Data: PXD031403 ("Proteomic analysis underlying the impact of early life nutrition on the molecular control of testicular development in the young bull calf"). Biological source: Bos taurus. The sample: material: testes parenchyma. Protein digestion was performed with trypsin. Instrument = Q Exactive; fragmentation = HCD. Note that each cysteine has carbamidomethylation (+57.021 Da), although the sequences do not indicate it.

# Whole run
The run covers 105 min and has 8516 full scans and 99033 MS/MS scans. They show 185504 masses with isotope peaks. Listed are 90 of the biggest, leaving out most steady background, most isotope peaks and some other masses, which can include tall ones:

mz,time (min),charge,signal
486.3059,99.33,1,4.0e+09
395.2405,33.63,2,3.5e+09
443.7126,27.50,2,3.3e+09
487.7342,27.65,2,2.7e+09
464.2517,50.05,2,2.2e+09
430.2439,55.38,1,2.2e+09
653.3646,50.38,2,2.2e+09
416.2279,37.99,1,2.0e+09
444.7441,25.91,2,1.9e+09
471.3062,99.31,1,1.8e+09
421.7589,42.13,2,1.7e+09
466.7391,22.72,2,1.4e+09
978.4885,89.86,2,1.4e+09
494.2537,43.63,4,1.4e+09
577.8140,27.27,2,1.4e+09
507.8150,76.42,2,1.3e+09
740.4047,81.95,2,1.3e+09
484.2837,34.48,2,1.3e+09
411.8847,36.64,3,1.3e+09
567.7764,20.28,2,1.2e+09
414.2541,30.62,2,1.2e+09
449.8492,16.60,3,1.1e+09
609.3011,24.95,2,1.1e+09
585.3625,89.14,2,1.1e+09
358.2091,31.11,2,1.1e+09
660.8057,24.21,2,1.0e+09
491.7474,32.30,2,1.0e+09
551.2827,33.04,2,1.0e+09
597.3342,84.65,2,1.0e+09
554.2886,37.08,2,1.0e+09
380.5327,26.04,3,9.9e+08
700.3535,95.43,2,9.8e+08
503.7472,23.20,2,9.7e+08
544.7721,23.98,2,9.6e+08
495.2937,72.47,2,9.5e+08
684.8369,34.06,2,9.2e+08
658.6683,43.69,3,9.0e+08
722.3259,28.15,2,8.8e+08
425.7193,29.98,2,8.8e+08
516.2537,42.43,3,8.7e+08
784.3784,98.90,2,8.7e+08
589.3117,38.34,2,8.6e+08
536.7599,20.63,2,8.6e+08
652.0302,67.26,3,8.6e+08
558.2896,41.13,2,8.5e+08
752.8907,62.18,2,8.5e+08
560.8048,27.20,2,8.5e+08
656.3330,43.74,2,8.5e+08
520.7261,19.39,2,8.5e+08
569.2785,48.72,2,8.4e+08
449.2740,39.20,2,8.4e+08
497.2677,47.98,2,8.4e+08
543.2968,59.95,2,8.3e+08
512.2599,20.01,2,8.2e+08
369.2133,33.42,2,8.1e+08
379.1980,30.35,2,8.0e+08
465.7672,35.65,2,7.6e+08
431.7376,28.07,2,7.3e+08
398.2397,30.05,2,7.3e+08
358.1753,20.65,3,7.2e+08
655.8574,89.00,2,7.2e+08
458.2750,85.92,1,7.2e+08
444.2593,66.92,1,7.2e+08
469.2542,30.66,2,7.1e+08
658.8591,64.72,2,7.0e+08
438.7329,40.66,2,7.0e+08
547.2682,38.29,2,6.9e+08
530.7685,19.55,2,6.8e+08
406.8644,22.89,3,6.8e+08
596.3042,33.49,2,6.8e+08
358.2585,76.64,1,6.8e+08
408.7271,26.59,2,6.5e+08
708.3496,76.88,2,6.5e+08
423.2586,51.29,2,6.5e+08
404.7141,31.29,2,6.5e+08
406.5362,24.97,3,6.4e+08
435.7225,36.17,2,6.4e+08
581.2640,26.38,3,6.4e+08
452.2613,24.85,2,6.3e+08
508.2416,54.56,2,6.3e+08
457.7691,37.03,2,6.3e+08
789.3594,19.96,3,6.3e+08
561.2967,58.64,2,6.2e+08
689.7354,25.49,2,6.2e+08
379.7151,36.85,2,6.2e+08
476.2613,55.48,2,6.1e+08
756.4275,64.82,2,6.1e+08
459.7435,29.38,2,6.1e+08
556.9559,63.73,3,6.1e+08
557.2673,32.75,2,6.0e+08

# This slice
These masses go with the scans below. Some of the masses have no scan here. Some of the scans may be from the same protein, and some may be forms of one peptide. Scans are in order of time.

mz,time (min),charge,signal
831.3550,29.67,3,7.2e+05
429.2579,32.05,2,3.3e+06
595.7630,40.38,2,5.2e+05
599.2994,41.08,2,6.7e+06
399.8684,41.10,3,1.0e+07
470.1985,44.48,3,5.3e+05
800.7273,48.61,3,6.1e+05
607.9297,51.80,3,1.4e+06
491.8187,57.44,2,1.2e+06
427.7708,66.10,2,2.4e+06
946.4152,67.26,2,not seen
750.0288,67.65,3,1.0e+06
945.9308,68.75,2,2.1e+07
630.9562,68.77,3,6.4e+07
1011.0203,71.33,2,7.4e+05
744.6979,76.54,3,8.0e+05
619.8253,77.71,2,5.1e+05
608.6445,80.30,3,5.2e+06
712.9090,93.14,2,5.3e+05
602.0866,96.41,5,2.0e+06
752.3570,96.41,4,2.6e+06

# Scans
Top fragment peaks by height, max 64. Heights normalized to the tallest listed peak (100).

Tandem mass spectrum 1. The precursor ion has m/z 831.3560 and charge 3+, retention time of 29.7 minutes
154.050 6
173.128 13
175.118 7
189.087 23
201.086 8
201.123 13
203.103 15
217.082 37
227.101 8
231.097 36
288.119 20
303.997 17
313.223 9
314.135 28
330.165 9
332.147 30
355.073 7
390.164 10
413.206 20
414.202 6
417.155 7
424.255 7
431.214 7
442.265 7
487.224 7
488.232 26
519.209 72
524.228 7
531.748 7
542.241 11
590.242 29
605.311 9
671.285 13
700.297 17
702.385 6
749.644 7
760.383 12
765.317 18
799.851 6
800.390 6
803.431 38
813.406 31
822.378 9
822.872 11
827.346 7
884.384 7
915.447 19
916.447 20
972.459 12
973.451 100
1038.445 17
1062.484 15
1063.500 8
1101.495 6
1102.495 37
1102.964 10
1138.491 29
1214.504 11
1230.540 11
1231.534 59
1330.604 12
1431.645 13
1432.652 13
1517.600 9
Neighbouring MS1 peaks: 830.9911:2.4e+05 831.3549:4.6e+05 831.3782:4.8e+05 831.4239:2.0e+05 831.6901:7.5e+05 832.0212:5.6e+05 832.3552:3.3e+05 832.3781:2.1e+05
Top hit: SEAESSGVHSQDSESPICSAAGGDK, 0.90
Peak annotations: 189.087: a2, 217.082: b2, 288.119: b3, 314.135: internal-ESP, 417.155: b4, 488.232: y10++, 531.748: y11++, 765.317: y8, 884.384: b9, 1038.445: y21++, 1062.484: y11, 1102.964: y22++, 1138.491: y23++, 1214.504: b12, 1517.600: b15

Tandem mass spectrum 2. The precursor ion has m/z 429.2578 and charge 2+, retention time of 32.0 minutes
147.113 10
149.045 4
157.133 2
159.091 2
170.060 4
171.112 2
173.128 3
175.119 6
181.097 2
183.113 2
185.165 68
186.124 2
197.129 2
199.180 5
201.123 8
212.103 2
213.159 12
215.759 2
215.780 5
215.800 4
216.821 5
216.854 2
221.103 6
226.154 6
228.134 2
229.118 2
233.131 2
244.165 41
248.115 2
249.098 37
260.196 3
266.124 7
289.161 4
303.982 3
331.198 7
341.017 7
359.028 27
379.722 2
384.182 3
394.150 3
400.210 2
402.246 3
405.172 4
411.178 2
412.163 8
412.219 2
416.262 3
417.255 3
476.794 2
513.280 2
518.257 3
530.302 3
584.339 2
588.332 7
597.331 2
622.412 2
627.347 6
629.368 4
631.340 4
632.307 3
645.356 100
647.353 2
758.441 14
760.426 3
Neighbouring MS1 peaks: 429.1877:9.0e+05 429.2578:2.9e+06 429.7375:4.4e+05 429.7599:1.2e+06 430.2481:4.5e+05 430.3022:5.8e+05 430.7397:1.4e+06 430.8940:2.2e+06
Top hit: VIGGSLSPK, 0.99
Peak annotations: 147.113: y1, 171.112: internal-IG, 173.128: internal-SL-CO, 183.113: internal-SL-H2O, 185.165: a2, 201.123: internal-SL, 213.159: b2, 226.154: y2-H2O, 228.134: internal-IGG, 244.165: y2, 331.198: y3, 379.722: y8++, 588.332: y6, 627.347: y7-H2O, 645.356: y7, 758.441: y8

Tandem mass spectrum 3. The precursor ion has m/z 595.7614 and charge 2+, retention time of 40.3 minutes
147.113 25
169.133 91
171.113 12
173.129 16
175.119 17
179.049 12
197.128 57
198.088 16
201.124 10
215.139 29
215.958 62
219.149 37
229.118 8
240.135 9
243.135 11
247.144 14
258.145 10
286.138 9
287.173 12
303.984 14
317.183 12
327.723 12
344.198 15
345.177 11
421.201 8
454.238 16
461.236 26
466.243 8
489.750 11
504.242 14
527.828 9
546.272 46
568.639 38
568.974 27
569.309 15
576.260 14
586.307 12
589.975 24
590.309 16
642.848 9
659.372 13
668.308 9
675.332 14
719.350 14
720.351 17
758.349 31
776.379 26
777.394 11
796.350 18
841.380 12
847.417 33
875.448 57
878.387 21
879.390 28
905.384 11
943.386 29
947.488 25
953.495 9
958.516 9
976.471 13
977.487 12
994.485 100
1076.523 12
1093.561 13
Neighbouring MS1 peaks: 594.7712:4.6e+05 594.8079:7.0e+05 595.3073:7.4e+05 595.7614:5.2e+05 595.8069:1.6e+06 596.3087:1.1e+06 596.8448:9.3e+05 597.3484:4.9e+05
Top hit: DGLM[Oxidation]YEQYR, 0.90
Peak annotations: 175.119: y1, 258.145: a3, 286.138: b3, 466.243: y3, 758.349: y5, 905.384: y6

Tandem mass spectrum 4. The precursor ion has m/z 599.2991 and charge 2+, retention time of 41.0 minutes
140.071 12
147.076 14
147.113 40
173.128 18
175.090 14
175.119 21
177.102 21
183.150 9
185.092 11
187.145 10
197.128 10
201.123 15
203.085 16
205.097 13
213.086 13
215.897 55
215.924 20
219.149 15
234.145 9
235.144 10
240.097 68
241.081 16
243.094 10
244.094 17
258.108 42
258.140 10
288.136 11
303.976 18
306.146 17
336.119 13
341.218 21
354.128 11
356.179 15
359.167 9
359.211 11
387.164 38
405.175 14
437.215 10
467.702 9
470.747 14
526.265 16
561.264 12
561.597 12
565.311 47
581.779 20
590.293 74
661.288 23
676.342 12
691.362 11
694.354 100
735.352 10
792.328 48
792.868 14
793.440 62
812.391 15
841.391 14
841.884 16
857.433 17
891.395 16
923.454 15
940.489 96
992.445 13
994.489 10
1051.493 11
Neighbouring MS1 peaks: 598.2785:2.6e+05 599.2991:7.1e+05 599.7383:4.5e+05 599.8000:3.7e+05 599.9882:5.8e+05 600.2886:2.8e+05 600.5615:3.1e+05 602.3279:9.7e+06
Top hit: EQFVEFRDK, 0.98
Peak annotations: 147.113: y1, 240.097: b2-H2O, 241.081: b2-NH3, 258.108: b2, 387.164: b3-H2O, 405.175: b3, 470.747: y7++, 526.265: y8-NH3++, 565.311: y4, 590.293: p-H2O++, 676.342: y5-H2O, 694.354: y5, 923.454: y7-NH3, 940.489: y7, 1051.493: b8

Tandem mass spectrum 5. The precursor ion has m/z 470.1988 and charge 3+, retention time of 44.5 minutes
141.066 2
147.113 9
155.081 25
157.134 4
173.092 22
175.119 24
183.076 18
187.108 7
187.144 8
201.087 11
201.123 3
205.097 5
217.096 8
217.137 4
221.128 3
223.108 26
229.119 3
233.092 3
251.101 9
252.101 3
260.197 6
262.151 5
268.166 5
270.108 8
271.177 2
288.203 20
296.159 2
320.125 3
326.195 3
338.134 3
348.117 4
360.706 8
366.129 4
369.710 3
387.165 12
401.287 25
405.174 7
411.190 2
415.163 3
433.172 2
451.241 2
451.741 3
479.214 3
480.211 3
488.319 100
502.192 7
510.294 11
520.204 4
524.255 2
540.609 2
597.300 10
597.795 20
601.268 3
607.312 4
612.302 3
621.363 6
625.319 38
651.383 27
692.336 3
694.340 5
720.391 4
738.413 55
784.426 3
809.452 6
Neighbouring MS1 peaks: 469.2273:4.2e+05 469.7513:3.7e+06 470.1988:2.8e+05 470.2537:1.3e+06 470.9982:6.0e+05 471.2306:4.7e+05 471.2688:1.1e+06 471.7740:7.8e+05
Top hit: ADMFDDIHSDSR, 0.90
Peak annotations: 175.119: y1, 262.151: y2, 601.268: y5
Probable co-eluting peptide: EASYSLIR (2+), giving 201.087: b2, 288.203: y2, 401.287: y3, 488.319: y4, 651.383: y5, 738.413: y6, 809.452: y7

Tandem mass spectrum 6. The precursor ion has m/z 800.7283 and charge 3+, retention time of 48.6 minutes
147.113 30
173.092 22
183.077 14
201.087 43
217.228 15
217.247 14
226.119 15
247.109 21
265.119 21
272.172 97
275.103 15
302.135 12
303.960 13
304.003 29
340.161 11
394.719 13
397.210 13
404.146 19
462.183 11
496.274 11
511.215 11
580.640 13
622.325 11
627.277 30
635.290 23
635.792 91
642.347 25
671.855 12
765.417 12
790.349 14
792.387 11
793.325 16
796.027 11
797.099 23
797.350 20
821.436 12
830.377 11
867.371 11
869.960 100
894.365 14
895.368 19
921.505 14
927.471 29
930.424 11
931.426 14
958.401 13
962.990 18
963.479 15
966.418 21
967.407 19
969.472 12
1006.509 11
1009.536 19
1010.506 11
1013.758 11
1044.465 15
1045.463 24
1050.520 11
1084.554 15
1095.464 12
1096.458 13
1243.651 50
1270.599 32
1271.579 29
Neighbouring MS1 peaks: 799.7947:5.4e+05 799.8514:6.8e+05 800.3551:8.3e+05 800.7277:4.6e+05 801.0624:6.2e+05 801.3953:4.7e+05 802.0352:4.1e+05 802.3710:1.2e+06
Top hit: AETSSADPAEVVPHPQAAPPTAEK, 0.99
Peak annotations: 147.113: y1, 173.092: a2, 183.077: b2-H2O, 201.087: b2, 302.135: b3, 397.210: internal-PAEV, 496.274: internal-PAEVV, 622.325: y12++, 642.347: y6, 671.855: y13++, 821.436: y16++, 869.960: y17++, 927.471: y18++, 962.990: y19++, 1006.509: y20++, 1009.536: y10, 1243.651: y12

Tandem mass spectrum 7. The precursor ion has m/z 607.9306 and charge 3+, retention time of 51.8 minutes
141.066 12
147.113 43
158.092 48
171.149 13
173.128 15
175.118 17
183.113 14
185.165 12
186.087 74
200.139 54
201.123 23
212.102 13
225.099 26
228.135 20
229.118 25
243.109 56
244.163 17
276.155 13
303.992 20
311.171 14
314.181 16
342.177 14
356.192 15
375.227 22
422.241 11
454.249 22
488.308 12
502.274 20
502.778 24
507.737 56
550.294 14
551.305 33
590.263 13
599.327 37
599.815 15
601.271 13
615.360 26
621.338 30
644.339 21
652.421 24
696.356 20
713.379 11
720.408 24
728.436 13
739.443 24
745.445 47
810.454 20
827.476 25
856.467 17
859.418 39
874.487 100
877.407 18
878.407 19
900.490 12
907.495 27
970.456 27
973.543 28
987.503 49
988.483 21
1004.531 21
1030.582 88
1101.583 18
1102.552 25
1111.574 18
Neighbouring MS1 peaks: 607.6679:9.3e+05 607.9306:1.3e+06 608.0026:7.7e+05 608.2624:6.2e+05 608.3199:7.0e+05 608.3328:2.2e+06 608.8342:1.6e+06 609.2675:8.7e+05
Top hit: no peptide assigned
Several fragments fit a peptide of similar m/z: NAGVEGSLIVEK (2+), giving 147.113: y1, 186.087: b2, 243.109: b3, 276.155: y2, 342.177: b4, 375.227: y3, 488.308: y4, 745.445: y7, 874.487: y8, 1030.582: y10

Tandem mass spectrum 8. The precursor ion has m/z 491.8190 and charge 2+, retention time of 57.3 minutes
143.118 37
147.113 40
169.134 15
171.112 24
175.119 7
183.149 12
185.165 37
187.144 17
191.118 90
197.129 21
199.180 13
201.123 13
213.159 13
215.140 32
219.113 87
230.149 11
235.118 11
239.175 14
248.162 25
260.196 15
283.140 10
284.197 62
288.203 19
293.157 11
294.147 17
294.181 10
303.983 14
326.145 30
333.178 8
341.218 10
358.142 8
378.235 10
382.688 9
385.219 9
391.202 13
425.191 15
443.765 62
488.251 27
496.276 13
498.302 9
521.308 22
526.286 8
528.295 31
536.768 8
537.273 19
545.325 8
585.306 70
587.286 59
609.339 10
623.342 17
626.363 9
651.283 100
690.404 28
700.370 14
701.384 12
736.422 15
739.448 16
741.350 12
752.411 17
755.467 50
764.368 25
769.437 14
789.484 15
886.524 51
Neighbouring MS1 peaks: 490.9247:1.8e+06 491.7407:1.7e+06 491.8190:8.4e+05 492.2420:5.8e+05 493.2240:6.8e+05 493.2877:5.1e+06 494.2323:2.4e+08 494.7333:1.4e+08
Top hit: KVPLGLDLK, 0.90
Peak annotations: 147.113: y1, 260.196: y2, 378.235: y7++, 545.325: y5, 755.467: y7
Probable co-eluting peptide: GLLLPPPM[Oxidation]K (2+), giving 171.112: b2, 284.197: b3, 294.147: y2, 391.202: y3, 488.251: y4, 585.306: y5

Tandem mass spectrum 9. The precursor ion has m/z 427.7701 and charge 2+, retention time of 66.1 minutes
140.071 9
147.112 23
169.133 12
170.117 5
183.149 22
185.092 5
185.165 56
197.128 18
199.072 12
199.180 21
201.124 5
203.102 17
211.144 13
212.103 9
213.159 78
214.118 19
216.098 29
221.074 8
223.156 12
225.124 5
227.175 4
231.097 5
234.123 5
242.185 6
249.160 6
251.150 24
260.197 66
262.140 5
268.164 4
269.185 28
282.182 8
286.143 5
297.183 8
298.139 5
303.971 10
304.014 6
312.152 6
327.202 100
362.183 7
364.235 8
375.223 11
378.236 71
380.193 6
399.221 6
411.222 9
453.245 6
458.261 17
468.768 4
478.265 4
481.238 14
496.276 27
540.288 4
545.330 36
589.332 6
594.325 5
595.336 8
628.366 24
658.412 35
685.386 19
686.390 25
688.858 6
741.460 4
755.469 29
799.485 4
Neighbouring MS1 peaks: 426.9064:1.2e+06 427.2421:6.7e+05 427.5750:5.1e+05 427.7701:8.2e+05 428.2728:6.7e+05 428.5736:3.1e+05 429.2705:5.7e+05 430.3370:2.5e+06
Against scan 8, this peptide measures about 128.10 Da lighter. Recurring here: scan 8's y1, y2, y5, y7 and y7++.
Top hit: VPLGLDLK, 0.99
Peak annotations: 147.112: y1, 169.133: a2, 197.128: b2, 242.185: y2-H2O, 260.197: y2, 268.164: internal-PLG, 375.223: y3, 378.236: y7++, 399.221: internal-LGLD, 496.276: internal-PLGLD, 545.330: y5, 658.412: y6, 755.469: y7

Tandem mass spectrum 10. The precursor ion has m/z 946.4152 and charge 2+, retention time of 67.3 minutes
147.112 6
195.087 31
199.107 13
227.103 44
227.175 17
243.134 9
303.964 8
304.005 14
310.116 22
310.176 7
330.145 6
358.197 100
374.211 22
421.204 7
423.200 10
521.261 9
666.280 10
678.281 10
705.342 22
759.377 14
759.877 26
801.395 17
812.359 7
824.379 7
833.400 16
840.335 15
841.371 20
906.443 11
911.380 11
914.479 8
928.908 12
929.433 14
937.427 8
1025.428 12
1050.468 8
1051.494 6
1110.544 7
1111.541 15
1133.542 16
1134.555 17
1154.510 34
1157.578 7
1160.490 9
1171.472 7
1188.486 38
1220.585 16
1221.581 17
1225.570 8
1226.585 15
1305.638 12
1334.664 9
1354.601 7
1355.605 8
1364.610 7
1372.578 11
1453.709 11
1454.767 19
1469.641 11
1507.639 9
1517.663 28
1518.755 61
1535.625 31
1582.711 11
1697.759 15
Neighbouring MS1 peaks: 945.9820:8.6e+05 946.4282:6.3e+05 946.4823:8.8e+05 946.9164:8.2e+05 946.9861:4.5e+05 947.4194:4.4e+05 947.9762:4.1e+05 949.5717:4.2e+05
Top hit: GHDLN[Deamidated]EDGLVSWEEYK, 0.80
Peak annotations: 147.112: y1, 195.087: b2, 310.116: b3, 310.176: y2, 421.204: y3-H2O, 423.200: b4, 841.371: y6, 1110.544: y9, 1225.570: y10, 1354.601: y11, 1355.605: y11 13C, 1469.641: y12, 1582.711: y13, 1697.759: y14

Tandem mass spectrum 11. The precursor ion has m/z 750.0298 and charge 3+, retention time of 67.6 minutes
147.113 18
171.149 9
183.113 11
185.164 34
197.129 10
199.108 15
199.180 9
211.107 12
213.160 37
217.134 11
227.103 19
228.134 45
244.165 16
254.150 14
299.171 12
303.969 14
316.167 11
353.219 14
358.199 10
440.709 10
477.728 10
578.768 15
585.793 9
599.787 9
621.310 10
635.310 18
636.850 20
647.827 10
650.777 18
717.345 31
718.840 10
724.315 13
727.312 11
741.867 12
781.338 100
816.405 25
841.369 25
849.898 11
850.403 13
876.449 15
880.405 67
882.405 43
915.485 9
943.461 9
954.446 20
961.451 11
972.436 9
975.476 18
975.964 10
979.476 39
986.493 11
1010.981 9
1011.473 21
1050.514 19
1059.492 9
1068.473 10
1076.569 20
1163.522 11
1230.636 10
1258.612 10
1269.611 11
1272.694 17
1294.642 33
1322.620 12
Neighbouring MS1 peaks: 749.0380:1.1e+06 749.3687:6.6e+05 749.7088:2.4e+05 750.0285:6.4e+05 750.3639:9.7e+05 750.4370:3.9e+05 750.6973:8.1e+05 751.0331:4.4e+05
Top hit: INASM[Oxidation]NGHLPFAVVGSM[Oxidation]DEVK, 0.99
Peak annotations: 147.113: y1, 211.107: b2-NH3, 228.134: b2, 299.171: b3, 316.167: internal-PFA, 358.199: y3-NH3, 440.709: y8++, 477.728: b9++, 599.787: b11++, 635.310: b12++, 647.827: y12++, 717.345: y7-CH4SO, 724.315: y6, 781.338: y7, 816.405: y8-CH4SO, 841.369: b8, 849.898: y16-NH3++, 850.403: y16-NH3++ 13C, 880.405: y8, 915.485: y9-CH4SO, 943.461: y18-CH4SO++, 954.446: b9, 961.451: y9-H2O, 975.476: y18++, 979.476: y9, 1010.981: y19++, 1050.514: y10, 1059.492: y20-NH3++, 1230.636: y12-CH4SO, 1269.611: b12, 1294.642: y12

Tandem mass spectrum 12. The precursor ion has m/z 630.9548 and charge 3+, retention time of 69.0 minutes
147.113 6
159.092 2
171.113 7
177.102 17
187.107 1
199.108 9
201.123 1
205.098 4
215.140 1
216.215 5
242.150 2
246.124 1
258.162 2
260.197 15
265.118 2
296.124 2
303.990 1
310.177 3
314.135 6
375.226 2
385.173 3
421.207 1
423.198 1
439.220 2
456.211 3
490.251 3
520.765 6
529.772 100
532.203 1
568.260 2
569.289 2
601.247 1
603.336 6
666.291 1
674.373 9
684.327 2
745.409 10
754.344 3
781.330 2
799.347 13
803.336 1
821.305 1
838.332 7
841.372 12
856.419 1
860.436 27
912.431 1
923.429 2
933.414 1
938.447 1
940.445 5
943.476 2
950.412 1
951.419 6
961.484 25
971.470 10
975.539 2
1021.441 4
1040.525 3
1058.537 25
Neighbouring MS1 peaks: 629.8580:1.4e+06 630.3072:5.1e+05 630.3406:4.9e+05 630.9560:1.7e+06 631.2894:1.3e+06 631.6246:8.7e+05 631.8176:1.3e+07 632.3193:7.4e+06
Top hit: GHDLNEDGLVSWEEYK, 0.90
Peak annotations: 147.113: y1, 159.092: immonium W, 310.177: y2, 421.207: y3-H2O, 423.198: b4, 439.220: y3, 568.260: y4, 666.291: b6, 754.344: y5, 821.305: b8-NH3, 838.332: b8, 841.372: y6, 923.429: y7-NH3, 933.414: b9-H2O, 940.445: y7, 951.419: b9
Probable co-eluting peptide: GFPTDAALDDIK (2+), giving 205.098: b2, 260.197: y2, 375.226: y3, 490.251: y4, 603.336: y5, 674.373: y6, 745.409: y7, 860.436: y8, 961.484: y9, 1058.537: y10

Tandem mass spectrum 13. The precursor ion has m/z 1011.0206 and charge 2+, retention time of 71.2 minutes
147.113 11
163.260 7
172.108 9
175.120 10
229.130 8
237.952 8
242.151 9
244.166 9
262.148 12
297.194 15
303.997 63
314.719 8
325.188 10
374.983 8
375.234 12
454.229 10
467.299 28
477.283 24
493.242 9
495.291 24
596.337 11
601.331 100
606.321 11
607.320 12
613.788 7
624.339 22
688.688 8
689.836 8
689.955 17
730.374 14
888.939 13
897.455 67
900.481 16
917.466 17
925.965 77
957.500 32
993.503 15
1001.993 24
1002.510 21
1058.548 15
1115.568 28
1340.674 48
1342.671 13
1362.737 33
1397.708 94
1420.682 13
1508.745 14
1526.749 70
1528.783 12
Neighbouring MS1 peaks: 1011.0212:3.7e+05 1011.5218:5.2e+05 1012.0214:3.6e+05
Top hit: GLGPGIEGPQGTGGLEPELSR, 0.99
Peak annotations: 175.120: y1, 262.148: y2, 297.194: a4, 325.188: b4, 375.234: y3, 454.229: internal-PGIEG, 467.299: a6, 477.283: b6-H2O, 495.291: b6, 596.337: a7, 601.331: y5, 606.321: b7-H2O, 624.339: b7, 730.374: y6, 888.939: y18-NH3++, 897.455: y18++, 900.481: y8, 917.466: y19-NH3++, 925.965: y19++, 957.500: y9, 1002.510: p-NH3++, 1058.548: y10, 1115.568: y11, 1340.674: y13, 1397.708: y14, 1508.745: y15-H2O, 1526.749: y15

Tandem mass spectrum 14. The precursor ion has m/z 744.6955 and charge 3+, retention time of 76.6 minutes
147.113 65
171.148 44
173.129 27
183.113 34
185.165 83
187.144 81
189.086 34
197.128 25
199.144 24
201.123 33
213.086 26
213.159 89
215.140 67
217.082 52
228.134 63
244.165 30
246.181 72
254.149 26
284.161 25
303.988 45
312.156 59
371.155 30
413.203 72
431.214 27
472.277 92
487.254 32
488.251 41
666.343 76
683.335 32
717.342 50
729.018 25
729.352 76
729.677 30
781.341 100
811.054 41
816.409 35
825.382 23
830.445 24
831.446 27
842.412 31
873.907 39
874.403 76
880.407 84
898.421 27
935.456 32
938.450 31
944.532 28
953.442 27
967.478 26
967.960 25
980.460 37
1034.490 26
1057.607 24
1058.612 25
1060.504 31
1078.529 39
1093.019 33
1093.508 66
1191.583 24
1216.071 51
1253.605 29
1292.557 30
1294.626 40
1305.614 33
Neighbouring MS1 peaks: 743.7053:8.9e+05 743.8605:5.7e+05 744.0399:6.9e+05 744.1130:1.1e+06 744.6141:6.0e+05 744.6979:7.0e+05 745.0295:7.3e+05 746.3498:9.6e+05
Against scan 11, the neutral mass is about 16.00 Da lighter. Shared peaks include scan 11's b2, y1, y7, y8 and y12. Moved by the same mass: that scan's b9 to 938.450, b12 to 1253.605.
Top hit: INASMNGHLPFAVVGSM[Oxidation]DEVK, 0.90
Peak annotations: 147.113: y1, 228.134: b2, 246.181: y2, 717.342: y7-CH4SO, 781.341: y7, 816.409: y8-CH4SO, 880.407: y8, 938.450: b9, 1034.490: b20-H2O++, 1253.605: b12, 1294.626: y12

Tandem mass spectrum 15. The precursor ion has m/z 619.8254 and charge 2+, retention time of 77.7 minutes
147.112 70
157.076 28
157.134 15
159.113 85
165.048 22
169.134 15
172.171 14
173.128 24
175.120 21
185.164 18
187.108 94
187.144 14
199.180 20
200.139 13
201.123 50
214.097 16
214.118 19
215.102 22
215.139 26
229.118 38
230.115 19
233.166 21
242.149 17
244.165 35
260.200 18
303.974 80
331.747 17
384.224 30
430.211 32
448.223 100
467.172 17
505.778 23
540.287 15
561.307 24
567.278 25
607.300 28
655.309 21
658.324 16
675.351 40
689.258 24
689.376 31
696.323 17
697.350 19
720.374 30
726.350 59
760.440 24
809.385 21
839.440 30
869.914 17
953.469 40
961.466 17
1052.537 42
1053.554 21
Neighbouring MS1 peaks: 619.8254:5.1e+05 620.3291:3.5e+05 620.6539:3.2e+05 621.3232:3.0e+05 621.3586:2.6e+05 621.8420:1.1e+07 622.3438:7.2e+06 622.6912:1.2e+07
Top hit: SVVNLADVMYK, 0.99
Peak annotations: 147.112: y1, 159.113: a2, 187.108: b2, 540.287: y4, 655.309: y5, 726.350: y6, 839.440: y7, 953.469: y8, 1052.537: y9

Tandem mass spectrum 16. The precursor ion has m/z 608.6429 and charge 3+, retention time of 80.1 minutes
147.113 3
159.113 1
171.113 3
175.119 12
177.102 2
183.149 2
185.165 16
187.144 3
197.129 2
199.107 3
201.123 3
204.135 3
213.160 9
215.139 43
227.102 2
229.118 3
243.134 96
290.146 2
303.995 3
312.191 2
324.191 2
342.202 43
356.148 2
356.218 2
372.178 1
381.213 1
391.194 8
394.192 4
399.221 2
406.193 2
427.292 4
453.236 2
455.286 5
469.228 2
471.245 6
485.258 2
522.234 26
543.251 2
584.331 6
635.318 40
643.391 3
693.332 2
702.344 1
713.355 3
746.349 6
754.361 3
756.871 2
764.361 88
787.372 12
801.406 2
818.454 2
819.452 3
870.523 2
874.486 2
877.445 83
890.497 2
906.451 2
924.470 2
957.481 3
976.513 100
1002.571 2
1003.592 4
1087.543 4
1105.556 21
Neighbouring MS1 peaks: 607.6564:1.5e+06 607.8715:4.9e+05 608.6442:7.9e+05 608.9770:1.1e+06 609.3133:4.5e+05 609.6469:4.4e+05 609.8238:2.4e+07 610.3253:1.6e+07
Top hit: TPLSPEELGLPFHSDGK, 0.90
Peak annotations: 147.113: y1, 171.113: a2, 199.107: b2, 204.135: y2, 312.191: b3, 381.213: b4-H2O, 394.192: y7++, 399.221: b4, 406.193: y4, 543.251: y5, 713.355: y13++, 754.361: b7, 756.871: y14++, 787.372: y7, 906.451: b9-H2O, 924.470: b9, 957.481: y9

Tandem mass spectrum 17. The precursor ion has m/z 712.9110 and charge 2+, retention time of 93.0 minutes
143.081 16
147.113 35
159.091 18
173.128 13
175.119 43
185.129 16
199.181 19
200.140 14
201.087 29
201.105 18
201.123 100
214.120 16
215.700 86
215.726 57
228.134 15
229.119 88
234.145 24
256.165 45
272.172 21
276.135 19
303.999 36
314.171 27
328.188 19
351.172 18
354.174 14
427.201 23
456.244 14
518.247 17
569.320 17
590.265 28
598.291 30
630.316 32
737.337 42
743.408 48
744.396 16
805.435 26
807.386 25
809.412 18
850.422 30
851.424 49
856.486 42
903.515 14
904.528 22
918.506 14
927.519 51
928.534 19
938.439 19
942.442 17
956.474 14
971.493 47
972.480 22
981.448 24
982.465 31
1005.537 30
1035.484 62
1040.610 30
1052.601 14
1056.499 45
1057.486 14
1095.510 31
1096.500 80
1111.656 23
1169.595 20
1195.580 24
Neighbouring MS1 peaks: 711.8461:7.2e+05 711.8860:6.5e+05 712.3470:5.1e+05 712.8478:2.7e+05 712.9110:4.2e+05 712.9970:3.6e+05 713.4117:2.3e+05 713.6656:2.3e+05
Top hit: AELALALLQETPR, 0.99
Peak annotations: 175.119: y1, 201.087: b2, 272.172: y2, 314.171: b3, 569.320: b6, 630.316: y5, 743.408: y6, 856.486: y7, 927.519: y8, 1040.610: y9, 1052.601: b10, 1111.656: y10

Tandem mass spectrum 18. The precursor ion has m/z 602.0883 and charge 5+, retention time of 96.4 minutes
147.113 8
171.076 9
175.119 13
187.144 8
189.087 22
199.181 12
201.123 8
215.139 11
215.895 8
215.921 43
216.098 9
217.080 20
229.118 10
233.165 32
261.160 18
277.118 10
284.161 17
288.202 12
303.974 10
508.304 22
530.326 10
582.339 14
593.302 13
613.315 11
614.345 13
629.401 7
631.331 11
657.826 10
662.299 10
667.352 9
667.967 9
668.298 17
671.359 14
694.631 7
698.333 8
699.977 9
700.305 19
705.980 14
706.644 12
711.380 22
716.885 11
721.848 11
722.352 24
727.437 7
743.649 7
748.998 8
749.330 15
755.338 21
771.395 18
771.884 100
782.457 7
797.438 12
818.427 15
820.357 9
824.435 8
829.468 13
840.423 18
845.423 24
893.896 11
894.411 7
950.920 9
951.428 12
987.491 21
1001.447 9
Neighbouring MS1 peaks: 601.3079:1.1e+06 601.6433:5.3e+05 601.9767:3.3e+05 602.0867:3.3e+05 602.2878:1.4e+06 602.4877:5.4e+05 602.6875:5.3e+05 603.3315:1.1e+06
Top hit: STLIDTLFNTNFEDHESSHFYPHVR, 0.99
Peak annotations: 171.076: b2-H2O, 175.119: y1, 189.087: b2, 284.161: b3-H2O, 508.304: y4, 613.315: b6-H2O, 631.331: b6, 667.967: y16+++, 668.298: y16+++ 13C, 671.359: y5, 698.333: y11++, 705.980: y17+++, 818.427: y6, 820.357: y13++, 893.896: y14++, 950.920: y15++, 951.428: y15++ 13C, 1001.447: y16++

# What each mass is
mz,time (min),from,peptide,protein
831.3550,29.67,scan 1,SEAESSGVHSQDSESPICSAAGGDK,AKAP13
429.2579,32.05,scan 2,VIGGSLSPK,SUGP2
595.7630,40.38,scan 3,DGLM[Oxidation]YEQYR,EXOC3
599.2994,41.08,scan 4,EQFVEFRDK,CALU
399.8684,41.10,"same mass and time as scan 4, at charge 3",EQFVEFRDK,CALU
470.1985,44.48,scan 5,ADMFDDIHSDSR,SUGP2
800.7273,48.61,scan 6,AETSSADPAEVVPHPQAAPPTAEK,AKAP13
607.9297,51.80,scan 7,no label,-
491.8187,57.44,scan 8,KVPLGLDLK,SUGP2
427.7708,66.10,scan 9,VPLGLDLK,SUGP2
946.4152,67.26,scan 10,GHDLN[Deamidated]EDGLVSWEEYK (uncertain),"a variant or close relative of CALU, if the peptide is right"
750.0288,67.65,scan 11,INASM[Oxidation]NGHLPFAVVGSM[Oxidation]DEVK,SEPTIN10
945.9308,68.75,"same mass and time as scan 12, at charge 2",GHDLNEDGLVSWEEYK,a variant or close relative of CALU
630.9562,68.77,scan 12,GHDLNEDGLVSWEEYK,a variant or close relative of CALU
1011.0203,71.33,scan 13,GLGPGIEGPQGTGGLEPELSR,RNF31
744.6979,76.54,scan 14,INASMNGHLPFAVVGSM[Oxidation]DEVK,SEPTIN10
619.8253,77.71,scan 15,SVVNLADVMYK,ADAM11
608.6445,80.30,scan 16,TPLSPEELGLPFHSDGK,LANCL2
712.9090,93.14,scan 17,AELALALLQETPR,RNF31
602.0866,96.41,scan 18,STLIDTLFNTNFEDHESSHFYPHVR,SEPTIN10
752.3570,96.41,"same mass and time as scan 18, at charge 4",STLIDTLFNTNFEDHESSHFYPHVR,SEPTIN10

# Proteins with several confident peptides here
- Scans 1 and 6: 2 peptides of A-kinase anchoring protein 13 (AKAP13, A0A3Q1MRE3). These scans cover residues 703-727 and 813-836 of its 2844 residues.
- Scans 2, 5, 8 and 9: 4 peptides of SURP and G-patch domain containing 2 (SUGP2, A0AAA9T8H1). These scans cover residues 72-83, 317-325 and 617-625 of its 1118 residues.
- Scans 4 and 12: 2 peptides of Calumenin (CALU, Q3T0K1) or of its close relatives. Scan 10 may belong here too.
- Scans 11, 14 and 18: 2 peptides of Septin-10 (SEPTIN10, Q2KJB1). These scans cover residues 79-103 and 248-268 of its 453 residues.
- Scans 13 and 17: 2 peptides of E3 ubiquitin-protein ligase RNF31 (RNF31, E1BMK3). These scans cover residues 329-349 and 657-669 of its 1069 residues.